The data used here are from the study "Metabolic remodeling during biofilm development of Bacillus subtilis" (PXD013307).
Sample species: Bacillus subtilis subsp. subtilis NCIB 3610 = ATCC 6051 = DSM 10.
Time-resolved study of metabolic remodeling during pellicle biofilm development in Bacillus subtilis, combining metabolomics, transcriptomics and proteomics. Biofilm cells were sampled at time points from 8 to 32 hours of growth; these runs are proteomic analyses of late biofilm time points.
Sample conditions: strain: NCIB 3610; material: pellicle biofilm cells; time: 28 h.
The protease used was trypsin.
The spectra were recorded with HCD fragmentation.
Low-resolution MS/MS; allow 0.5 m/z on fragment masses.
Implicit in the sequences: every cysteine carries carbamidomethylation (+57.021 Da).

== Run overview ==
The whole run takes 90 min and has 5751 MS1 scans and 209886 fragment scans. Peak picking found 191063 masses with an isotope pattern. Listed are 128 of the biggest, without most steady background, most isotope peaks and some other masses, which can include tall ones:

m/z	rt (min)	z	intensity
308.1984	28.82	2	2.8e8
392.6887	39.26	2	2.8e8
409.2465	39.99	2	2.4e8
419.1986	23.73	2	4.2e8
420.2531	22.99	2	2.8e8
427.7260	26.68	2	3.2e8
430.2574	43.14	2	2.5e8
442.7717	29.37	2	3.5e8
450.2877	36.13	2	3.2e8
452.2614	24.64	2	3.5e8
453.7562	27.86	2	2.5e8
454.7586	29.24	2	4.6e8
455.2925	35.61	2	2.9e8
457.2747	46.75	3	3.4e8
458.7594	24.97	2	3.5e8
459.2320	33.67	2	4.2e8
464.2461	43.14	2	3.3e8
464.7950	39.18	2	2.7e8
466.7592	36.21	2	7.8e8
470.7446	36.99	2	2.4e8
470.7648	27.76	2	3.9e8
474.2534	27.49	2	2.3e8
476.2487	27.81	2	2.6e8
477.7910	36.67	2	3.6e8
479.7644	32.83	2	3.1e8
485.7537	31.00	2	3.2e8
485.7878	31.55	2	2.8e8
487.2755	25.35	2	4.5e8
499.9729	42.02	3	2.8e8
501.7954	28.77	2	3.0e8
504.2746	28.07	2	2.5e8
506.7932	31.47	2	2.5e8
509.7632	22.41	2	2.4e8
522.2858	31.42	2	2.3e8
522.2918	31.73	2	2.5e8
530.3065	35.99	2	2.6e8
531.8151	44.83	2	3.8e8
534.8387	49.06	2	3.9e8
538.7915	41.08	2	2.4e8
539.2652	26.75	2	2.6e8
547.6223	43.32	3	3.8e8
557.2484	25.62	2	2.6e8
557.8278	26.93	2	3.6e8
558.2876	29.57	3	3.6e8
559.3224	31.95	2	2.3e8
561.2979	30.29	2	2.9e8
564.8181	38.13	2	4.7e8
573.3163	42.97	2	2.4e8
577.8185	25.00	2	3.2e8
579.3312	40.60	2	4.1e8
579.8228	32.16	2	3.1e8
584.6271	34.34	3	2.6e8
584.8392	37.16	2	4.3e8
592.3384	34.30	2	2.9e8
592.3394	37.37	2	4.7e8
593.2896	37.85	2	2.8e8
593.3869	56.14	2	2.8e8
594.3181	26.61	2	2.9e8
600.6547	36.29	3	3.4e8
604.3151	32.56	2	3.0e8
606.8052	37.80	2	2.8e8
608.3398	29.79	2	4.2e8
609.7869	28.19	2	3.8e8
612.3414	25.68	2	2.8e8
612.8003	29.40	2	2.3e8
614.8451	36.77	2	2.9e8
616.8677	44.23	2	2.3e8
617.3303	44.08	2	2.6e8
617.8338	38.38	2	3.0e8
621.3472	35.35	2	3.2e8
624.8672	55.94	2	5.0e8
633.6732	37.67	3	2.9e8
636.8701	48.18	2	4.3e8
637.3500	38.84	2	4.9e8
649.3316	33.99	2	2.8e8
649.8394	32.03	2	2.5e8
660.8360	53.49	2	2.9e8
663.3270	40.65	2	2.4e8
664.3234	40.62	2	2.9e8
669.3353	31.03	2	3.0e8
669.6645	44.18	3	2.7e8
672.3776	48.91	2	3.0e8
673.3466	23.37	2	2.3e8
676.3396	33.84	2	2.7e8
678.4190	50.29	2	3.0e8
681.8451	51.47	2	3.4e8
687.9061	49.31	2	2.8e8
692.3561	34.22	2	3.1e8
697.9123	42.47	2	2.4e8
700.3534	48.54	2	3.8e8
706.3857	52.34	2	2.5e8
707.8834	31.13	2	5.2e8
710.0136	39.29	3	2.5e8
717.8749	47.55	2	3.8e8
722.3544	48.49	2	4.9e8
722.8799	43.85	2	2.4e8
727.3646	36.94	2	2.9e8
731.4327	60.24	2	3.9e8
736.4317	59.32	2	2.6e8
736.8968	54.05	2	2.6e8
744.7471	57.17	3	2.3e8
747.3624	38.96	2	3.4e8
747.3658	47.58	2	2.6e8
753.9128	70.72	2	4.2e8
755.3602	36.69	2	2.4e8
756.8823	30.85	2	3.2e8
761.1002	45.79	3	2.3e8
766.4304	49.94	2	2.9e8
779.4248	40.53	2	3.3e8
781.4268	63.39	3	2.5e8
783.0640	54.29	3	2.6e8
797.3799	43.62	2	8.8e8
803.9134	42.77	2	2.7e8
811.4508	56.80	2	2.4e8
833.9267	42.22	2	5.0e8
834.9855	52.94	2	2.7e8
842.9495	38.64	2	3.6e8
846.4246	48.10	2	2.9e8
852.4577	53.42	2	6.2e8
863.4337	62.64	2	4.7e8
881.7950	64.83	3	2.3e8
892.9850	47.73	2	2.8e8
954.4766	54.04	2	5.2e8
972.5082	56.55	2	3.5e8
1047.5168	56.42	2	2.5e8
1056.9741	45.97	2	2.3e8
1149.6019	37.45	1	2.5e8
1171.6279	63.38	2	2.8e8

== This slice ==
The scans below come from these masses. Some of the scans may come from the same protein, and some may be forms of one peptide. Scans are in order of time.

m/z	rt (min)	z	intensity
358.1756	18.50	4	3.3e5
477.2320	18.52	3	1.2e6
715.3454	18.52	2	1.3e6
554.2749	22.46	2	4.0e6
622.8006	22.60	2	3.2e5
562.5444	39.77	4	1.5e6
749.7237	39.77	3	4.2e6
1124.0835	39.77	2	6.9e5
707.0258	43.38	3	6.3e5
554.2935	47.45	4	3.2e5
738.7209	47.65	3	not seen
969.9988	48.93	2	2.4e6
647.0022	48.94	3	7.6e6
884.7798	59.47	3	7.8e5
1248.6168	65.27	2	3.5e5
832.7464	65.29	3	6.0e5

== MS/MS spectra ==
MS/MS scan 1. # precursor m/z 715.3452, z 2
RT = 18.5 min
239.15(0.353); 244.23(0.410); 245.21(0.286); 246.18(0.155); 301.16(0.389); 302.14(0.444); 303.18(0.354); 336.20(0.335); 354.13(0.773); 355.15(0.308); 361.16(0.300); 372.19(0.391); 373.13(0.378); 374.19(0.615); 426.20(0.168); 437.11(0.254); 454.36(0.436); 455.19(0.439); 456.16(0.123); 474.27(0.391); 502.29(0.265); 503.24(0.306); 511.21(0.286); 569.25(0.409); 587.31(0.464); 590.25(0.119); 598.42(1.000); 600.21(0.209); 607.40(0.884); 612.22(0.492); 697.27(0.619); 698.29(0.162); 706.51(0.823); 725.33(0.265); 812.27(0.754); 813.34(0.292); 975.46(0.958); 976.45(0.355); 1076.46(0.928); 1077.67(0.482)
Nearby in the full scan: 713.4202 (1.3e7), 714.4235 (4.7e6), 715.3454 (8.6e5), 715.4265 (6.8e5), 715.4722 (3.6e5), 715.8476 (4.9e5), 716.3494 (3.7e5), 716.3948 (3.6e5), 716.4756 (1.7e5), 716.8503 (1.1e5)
Identified fragments: y2 303.18; y3 374.19; y4 511.21; y5 612.22; y6 725.33; y7 812.27; y8 975.46; y9 1076.46; y10 2+ 607.40; b3 354.13; b4 455.19; b3-H2O 336.20; b4-H2O 437.11; b5-H2O 600.21; a5 590.25; precursor-H2O 2+ 706.51; b4 13C 456.16; y7 13C 813.34; y8 13C 976.45
Ranking:
1. SEHTYSLTHAQR | high

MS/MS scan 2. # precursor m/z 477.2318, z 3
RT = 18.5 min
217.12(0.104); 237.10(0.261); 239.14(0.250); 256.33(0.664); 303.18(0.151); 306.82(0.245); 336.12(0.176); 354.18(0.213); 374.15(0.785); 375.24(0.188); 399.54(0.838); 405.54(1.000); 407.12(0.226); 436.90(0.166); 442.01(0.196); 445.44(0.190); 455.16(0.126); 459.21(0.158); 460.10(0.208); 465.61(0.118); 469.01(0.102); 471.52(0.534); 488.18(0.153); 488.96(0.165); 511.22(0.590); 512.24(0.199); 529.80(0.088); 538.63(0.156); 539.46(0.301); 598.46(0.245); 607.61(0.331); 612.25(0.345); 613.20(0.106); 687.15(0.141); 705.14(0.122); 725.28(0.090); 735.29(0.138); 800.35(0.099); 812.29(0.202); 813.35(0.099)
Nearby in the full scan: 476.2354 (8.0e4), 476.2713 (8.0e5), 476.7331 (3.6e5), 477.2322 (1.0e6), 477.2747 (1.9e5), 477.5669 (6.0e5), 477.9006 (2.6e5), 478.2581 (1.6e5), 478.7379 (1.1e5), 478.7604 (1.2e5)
Same neutral mass as scan 1, in a different charge state and at about the same time. The peaks in common include scan 1's b4, y2, y3, y4, y5, y6, y7 and y10 2+.
Identified fragments: y2 303.18; y3 374.15; y4 511.22; y4 2+ 256.33; y5 612.25; y5 2+ 306.82; y6 725.28; y7 812.29; y8 2+ 488.18; y9 2+ 538.63; y10 2+ 607.61; y10 3+ 405.54; b2 217.12; b4 455.16; b6 705.14; b8 2+ 460.10; b3-H2O 336.12; b7-H2O 800.35; b3 or y6-H2O 2+ 354.18; precursor-H2O 3+ 471.52; y3 13C 375.24; y4 13C 512.24; y5 13C 613.20; y7 13C 813.35
Ranking:
1. SEHTYSLTHAQR | high

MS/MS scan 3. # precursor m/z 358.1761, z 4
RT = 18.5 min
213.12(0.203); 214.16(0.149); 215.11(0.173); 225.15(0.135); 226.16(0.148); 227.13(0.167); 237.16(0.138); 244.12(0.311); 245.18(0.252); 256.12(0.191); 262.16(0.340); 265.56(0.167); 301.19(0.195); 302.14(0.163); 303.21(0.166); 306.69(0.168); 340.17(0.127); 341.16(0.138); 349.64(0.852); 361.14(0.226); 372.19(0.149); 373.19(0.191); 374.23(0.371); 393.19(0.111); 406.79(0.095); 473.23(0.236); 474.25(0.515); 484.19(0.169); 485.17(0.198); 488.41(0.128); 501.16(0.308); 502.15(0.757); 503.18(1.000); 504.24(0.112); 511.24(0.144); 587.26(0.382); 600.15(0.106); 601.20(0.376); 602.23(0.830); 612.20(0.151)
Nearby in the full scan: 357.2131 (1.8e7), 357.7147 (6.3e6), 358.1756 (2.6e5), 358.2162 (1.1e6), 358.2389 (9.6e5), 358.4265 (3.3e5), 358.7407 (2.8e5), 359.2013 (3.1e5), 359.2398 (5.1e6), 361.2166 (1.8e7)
Same neutral mass as scan 1, in a different charge state and at about the same time. Shared peaks include that scan's y2, y3, y4 and y5.
Identified fragments: y2 303.21; y3 374.23; y4 511.24; y5 612.20; y7 2+ 406.79; y8 2+ 488.41; b5-H2O 600.15
Ranking:
1. SEHTYSLTHAQR | fairly high

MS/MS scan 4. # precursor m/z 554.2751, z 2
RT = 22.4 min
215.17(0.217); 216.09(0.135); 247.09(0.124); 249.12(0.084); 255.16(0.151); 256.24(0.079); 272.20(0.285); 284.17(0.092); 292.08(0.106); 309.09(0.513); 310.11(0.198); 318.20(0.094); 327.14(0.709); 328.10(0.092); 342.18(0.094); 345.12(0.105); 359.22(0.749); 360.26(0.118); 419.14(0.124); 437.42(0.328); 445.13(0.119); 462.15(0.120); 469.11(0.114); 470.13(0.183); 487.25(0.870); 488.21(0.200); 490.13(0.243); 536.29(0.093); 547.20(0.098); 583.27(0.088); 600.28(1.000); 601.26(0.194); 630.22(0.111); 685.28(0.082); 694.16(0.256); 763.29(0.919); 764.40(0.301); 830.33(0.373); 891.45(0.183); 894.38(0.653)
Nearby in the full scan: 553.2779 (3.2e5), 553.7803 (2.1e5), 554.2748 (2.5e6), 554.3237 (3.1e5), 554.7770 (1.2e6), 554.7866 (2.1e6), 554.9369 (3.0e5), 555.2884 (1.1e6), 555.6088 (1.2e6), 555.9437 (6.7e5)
Identified fragments: y2 272.20; y3 359.22; y4 487.25; y5 600.28; y6 763.29; y7 891.45; b3 345.12; y2-NH3 255.16; y3-NH3 342.18; y5-NH3 583.27; b3-H2O 327.14; b4-H2O 490.13; y3 13C 360.26; y4 13C 488.21; y5 13C 601.26; y6 13C 764.40
Ranking:
1. ESQYLQSPR | high

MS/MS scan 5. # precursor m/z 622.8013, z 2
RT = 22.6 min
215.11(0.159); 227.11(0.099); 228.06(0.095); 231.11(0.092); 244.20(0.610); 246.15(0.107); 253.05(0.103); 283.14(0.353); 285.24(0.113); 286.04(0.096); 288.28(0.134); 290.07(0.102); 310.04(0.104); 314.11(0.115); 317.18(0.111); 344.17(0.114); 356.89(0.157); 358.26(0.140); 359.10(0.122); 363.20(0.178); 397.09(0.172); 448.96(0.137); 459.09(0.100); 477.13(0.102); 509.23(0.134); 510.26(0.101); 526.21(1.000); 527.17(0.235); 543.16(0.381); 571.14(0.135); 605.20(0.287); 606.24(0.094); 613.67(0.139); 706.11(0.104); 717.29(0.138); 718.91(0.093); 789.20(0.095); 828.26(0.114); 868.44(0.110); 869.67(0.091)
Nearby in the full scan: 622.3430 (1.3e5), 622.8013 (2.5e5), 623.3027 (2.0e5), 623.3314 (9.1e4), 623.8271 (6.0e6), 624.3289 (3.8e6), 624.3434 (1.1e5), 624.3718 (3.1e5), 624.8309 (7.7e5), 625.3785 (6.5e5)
Identified fragments: no ion series assigned
Ranking: no reliable match

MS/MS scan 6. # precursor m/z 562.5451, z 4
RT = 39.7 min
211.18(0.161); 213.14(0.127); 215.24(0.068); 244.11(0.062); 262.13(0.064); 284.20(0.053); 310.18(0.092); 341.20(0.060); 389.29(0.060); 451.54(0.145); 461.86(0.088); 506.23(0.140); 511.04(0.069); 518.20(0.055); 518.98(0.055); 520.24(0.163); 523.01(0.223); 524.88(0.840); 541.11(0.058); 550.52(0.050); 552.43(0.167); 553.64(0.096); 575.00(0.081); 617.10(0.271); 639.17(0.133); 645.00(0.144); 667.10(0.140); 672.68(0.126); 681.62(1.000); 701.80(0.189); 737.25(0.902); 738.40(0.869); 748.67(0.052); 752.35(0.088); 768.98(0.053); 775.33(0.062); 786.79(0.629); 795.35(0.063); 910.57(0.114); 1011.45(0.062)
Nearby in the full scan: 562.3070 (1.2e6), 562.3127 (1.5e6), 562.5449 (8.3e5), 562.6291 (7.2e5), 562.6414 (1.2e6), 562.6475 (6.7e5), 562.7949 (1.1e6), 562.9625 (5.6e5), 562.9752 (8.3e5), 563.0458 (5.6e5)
Identified fragments: y3 389.29; y4 552.43; y5 639.17; y6 752.35; y9 2+ 550.52; b8 2+ 461.86; b10 2+ 575.00; b12 2+ 667.10; b13 2+ 748.67
Ranking:
1. KKDPLPDQPEPSYLSYIEK | fairly high

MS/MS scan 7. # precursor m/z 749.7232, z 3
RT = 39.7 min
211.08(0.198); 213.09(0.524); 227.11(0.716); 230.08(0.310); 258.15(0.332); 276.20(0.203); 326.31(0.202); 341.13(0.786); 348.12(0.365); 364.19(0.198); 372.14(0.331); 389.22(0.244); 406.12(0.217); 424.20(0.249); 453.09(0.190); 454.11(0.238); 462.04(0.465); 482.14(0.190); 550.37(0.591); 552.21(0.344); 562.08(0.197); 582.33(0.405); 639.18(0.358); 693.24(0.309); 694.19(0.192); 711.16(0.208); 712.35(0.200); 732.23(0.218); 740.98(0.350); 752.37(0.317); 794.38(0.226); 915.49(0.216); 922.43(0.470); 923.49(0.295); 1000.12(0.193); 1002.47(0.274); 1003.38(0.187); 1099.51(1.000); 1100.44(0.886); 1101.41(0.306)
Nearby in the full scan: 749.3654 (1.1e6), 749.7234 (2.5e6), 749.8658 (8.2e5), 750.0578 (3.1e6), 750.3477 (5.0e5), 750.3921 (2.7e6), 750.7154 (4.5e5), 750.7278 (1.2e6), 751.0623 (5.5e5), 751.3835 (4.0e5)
Same neutral mass as scan 6, at another charge and at about the same time. Recurring here: scan 6's b8 2+, y3, y4, y5, y6 and y9 2+.
Identified fragments: y2 276.20; y3 389.22; y4 552.21; y5 639.18; y6 752.37; y7 915.49; y8 1002.47; y9 1099.51; y9 2+ 550.37; b3 372.14; b5 582.33; b7 794.38; b8 922.43; b8 2+ 462.04; b8 13C 923.49; y8 13C 1003.38; y9 13C 1100.44
Ranking:
1. KKDPLPDQPEPSYLSYIEK | high

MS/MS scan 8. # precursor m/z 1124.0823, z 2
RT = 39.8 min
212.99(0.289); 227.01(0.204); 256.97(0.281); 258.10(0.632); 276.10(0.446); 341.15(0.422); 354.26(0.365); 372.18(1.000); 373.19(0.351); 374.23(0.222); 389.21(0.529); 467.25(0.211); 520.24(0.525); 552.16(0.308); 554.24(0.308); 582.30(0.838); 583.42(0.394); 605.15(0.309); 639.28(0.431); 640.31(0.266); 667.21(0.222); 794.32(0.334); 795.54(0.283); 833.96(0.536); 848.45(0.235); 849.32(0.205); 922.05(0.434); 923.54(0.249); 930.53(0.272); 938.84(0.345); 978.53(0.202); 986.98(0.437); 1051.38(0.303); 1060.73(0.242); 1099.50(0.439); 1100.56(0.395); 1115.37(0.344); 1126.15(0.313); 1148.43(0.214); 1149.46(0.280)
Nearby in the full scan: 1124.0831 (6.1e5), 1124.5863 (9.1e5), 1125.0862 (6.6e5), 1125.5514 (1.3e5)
The same neutral mass as scan 6, in a different charge state and at about the same time. Recurring here: that scan's y3, y4 and y5.
Identified fragments: y2 276.10; y3 389.21; y4 552.16; y5 639.28; y9 1099.50; b2 256.97; b3 372.18; b5 582.30; b7 794.32; b10 1148.43; b15 2+ 848.45; precursor-H2O 2+ 1115.37; b3 13C 373.19; b5 13C 583.42
Ranking:
1. KKDPLPDQPEPSYLSYIEK | high

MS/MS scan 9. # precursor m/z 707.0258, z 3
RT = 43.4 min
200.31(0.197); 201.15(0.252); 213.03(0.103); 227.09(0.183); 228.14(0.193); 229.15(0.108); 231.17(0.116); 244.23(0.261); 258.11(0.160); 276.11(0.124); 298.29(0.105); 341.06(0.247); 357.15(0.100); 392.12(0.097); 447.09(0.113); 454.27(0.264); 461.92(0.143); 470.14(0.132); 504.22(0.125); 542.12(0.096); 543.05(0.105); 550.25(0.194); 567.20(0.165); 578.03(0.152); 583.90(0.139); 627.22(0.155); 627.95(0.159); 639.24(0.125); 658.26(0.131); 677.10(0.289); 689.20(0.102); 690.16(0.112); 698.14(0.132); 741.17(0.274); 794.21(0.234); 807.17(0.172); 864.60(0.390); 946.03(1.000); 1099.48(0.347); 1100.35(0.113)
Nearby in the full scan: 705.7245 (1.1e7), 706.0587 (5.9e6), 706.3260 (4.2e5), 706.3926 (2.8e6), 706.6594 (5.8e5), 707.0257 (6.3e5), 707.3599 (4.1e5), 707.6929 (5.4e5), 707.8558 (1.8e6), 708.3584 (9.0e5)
Relative to scan 7, the neutral mass is about 128.09 Da lighter. Shared peaks include that scan's y2, y5 and y9. Moved by the same mass: that scan's b3 to 244.23 (b2 here), b5 to 454.27 (b4 here), b8 to 794.21 (b7 here).
Identified fragments: y2 276.11; y5 639.24; y9 1099.48; b2 244.23; b3 341.06; b4 454.27; b7 794.21; b13 2+ 741.17; y2-H2O 258.11; b2-NH3 227.09; y9 2+ or b10-H2O 2+ 550.25; y9 13C 1100.35
Ranking:
1. KDPLPDQPEPSYLSYIEK | fairly high

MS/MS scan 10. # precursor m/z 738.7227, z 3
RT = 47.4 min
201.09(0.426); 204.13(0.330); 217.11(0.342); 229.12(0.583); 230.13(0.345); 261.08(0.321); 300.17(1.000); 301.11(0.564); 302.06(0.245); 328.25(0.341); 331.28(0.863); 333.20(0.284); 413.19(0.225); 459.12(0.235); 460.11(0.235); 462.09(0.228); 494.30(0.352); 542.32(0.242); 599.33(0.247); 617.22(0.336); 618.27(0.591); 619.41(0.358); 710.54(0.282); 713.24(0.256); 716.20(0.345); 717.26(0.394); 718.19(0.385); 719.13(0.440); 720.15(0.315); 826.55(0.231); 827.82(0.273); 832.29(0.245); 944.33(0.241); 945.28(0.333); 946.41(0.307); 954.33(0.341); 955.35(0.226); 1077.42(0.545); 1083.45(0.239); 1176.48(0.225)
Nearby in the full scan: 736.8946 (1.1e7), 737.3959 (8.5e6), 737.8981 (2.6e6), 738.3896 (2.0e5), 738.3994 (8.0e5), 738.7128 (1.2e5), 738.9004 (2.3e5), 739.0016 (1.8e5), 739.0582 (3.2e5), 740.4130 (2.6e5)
Identified fragments: y4 462.09; y5 599.33; y5 2+ 300.17; y6 713.24; y7 826.55; y9 954.33; y10 1083.45; y15 2+ 827.82; b3 333.20; b8 2+ 459.12; y10 2+ or b5-H2O 542.32; y9 13C 955.35
Ranking:
1. FKGNIELDTLEGALNHSISR | fairly high

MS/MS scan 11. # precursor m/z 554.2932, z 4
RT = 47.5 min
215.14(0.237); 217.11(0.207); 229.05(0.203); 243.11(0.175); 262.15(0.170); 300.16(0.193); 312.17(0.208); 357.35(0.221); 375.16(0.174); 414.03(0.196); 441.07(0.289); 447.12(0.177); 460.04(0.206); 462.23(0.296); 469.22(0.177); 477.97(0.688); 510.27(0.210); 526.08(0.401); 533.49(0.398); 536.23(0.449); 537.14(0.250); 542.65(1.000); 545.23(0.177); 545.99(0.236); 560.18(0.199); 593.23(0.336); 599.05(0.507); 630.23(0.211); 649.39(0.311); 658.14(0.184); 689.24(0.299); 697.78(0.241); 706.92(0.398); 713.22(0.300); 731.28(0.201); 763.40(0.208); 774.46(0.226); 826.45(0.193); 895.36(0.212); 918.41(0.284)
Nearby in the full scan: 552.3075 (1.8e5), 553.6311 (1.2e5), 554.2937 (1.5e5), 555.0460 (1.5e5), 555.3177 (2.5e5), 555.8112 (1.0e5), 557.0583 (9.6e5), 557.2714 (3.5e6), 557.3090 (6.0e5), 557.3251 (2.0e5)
Same neutral mass as scan 10, at another charge and at about the same time. Recurring here: scan 10's y4, y5 2+, y6 and y7.
Identified fragments: y2 262.15; y3 375.16; y4 462.23; y5 2+ 300.16; y6 713.22; y7 826.45; y9 2+ 477.97; y10 2+ 542.65; y12 2+ 649.39; y13 2+ 706.92; y14 2+ 763.40; b4 447.12; b5 560.18; b6 689.24; y5 or y11 2+ 599.05
Ranking:
1. FKGNIELDTLEGALNHSISR | high

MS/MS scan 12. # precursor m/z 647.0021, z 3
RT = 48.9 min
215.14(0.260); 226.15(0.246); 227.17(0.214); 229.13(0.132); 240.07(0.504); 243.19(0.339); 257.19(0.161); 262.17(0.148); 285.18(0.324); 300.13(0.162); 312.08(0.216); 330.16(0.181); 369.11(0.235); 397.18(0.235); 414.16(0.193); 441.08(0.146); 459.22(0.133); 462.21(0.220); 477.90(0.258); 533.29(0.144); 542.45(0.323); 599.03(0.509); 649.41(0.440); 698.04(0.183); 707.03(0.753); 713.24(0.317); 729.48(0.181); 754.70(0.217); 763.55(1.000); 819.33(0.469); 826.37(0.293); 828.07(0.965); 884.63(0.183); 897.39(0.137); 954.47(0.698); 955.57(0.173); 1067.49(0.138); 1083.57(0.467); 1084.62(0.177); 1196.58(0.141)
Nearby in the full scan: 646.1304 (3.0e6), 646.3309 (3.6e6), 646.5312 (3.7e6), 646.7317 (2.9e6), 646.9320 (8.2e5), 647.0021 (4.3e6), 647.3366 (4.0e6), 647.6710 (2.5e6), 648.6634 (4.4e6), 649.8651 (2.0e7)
Relative to scan 11, the neutral mass is about 275.16 Da lighter. Recurring here: that scan's y5 2+, y6, y7, y9 2+, y10 2+, y12 2+, y13 2+ and y14 2+. Moved by the same mass: that scan's b5 to 285.18 (b3 here), b6 to 414.16 (b4 here).
Identified fragments: y2 262.17; y4 462.21; y5 2+ 300.13; y6 713.24; y7 826.37; y8 897.39; y9 954.47; y9 2+ 477.90; y10 1083.57; y10 2+ 542.45; y11 1196.58; y11 2+ 599.03; y12 2+ 649.41; y13 2+ 707.03; y14 2+ 763.55; y15 2+ 828.07; y16 2+ 884.63; b3 285.18; b4 414.16; y10-H2O 2+ 533.29; y13-H2O 2+ 698.04; b4-NH3 397.18; a3 257.19; y9 13C 955.57; y10 13C 1084.62
Ranking:
1. GNIELDTLEGALNHSISR | high

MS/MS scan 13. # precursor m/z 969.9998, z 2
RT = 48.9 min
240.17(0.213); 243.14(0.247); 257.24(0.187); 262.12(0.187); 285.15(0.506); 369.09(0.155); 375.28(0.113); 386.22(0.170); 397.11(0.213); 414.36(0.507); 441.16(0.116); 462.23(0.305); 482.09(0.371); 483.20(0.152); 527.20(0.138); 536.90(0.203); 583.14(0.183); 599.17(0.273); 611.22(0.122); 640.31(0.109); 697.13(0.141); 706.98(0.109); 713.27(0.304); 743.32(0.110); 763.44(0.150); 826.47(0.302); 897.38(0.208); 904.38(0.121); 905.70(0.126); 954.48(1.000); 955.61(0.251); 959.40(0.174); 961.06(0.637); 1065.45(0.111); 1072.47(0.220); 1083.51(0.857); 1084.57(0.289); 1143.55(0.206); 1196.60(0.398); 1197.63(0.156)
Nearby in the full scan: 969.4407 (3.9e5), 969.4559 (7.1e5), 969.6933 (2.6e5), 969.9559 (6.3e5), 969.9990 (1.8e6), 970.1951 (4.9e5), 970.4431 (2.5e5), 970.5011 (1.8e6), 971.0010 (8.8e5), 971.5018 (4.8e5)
The same neutral mass as scan 12, in a different charge state and at about the same time. The peaks in common include that scan's y6, y7, y8, y9, y10, y11, y13 2+ and y14 2+.
Identified fragments: y2 262.12; y3 375.28; y4 462.23; y6 713.27; y7 826.47; y8 897.38; y9 954.48; y10 1083.51; y11 1196.60; y13 2+ 706.98; y14 2+ 763.44; b3 285.15; b4 414.36; b5 527.20; b7 743.32; y10-H2O 1065.45; y12-H2O 2+ 640.31; b4-NH3 397.11; a3 257.24; a4 386.22; y5 or y11 2+ 599.17; precursor-H2O 2+ 961.06; y9 13C 955.61; y10 13C 1084.57; y11 13C 1197.63
Ranking:
1. GNIELDTLEGALNHSISR | high

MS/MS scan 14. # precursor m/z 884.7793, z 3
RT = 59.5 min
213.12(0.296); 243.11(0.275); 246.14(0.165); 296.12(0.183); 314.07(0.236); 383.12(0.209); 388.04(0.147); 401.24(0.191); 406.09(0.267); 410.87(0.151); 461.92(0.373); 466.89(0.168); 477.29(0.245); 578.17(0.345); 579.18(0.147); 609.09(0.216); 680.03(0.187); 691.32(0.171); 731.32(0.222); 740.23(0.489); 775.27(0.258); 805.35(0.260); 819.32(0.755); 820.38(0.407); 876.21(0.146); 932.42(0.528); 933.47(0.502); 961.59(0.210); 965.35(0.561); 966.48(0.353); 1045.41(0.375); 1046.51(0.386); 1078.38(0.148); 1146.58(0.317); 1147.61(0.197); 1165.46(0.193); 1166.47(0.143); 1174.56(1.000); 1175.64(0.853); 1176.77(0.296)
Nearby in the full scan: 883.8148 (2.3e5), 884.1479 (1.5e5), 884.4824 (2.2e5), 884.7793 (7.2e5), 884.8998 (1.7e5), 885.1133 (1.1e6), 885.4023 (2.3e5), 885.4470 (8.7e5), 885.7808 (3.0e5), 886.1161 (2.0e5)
Identified fragments: y2 246.14; y3 406.09; y4 477.29; y5 578.17; y6 691.32; y7 805.35; y8 965.35; y9 1078.38; y10 1165.46; y13 2+ 740.23; b6 819.32; b7 932.42; b7 2+ 466.89; b8 1045.41; b9 1174.56; y3-H2O 388.04; a9 1146.58; y5 13C 579.18; b6 13C 820.38; y8 13C 966.48; y10 13C 1166.47; b9 13C 1175.64
Ranking:
1. RVWFTELLEPDTSICNLTACVK | high

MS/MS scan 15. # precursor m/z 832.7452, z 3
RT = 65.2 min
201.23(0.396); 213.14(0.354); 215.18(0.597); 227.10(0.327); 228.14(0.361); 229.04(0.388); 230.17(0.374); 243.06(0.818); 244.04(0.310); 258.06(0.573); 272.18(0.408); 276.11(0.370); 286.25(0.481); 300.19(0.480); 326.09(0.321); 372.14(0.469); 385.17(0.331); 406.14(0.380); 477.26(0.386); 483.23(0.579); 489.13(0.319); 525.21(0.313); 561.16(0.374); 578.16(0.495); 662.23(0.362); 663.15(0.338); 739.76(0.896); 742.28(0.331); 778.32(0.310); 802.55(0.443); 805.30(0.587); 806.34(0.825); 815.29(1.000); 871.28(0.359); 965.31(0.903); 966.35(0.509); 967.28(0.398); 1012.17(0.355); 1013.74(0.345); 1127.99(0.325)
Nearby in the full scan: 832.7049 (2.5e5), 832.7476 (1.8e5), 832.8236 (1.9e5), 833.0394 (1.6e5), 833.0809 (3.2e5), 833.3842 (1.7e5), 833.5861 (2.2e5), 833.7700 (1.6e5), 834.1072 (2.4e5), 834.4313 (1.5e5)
Compared with scan 14, the neutral mass is about 156.10 Da lighter. Recurring here: scan 14's y3, y4, y5, y7, y8 and y13 2+.
Identified fragments: y3 406.14; y4 477.26; y5 578.16; y7 805.30; y8 965.31; y13 2+ 739.76; b2 286.25; y2-H2O 228.14; a2 258.06; y8 13C 966.35
Ranking:
1. VWFTELLEPDTSICNLTACVK | fairly high

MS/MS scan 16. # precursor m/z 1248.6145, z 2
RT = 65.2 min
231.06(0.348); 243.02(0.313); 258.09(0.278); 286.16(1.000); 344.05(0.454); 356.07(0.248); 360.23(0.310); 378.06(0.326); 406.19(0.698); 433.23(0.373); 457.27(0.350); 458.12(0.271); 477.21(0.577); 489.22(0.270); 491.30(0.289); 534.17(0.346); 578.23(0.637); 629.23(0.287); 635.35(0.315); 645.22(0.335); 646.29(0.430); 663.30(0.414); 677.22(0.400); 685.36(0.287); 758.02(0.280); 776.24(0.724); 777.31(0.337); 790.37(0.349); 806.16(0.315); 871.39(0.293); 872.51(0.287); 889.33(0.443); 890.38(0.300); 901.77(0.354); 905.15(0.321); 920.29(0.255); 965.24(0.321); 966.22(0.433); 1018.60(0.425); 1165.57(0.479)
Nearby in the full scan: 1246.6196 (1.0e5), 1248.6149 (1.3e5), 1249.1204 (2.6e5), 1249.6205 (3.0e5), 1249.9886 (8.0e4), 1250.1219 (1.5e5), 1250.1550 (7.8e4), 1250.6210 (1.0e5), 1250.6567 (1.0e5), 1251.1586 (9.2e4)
Same neutral mass as scan 15, in a different charge state and at about the same time. Shared peaks include that scan's b2, y3, y4 and y5.
Identified fragments: y3 406.19; y4 477.21; y5 578.23; y10 1165.57; b2 286.16; b3 433.23; b4 534.17; b5 663.30; b6 776.24; b7 889.33; b8 1018.60; b5-H2O 645.22; b7-H2O 871.39; a2 258.09; b6 13C 777.31; b7 13C 890.38
Ranking:
1. VWFTELLEPDTSICNLTACVK | high

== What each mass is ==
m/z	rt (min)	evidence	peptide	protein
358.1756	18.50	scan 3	SEHTYSLTHAQR	ppsA
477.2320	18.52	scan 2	SEHTYSLTHAQR	ppsA
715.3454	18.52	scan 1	SEHTYSLTHAQR	ppsA
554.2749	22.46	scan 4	ESQYLQSPR	ppsA
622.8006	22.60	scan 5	unlabelled	-
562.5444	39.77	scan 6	KKDPLPDQPEPSYLSYIEK	ppsA
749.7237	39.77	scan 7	KKDPLPDQPEPSYLSYIEK	ppsA
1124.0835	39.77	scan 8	KKDPLPDQPEPSYLSYIEK	ppsA
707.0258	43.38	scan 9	KDPLPDQPEPSYLSYIEK	ppsA
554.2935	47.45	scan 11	FKGNIELDTLEGALNHSISR	ppsA
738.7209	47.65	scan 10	FKGNIELDTLEGALNHSISR	ppsA
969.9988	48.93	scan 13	GNIELDTLEGALNHSISR	ppsA
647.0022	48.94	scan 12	GNIELDTLEGALNHSISR	ppsA
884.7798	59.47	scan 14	RVWFTELLEPDTSICNLTACVK	ppsA
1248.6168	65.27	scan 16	VWFTELLEPDTSICNLTACVK	ppsA
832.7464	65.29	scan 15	VWFTELLEPDTSICNLTACVK	ppsA

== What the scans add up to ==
- Scans 1, 2, 3, 4, 6, 7, 8, 9, 10, 11, 12, 13, 14, 15 and 16: 8 peptides of Plipastatin synthase subunit A (ppsA, P39845). These scans cover residues 2-55 and 160-187 of its 2561 residues.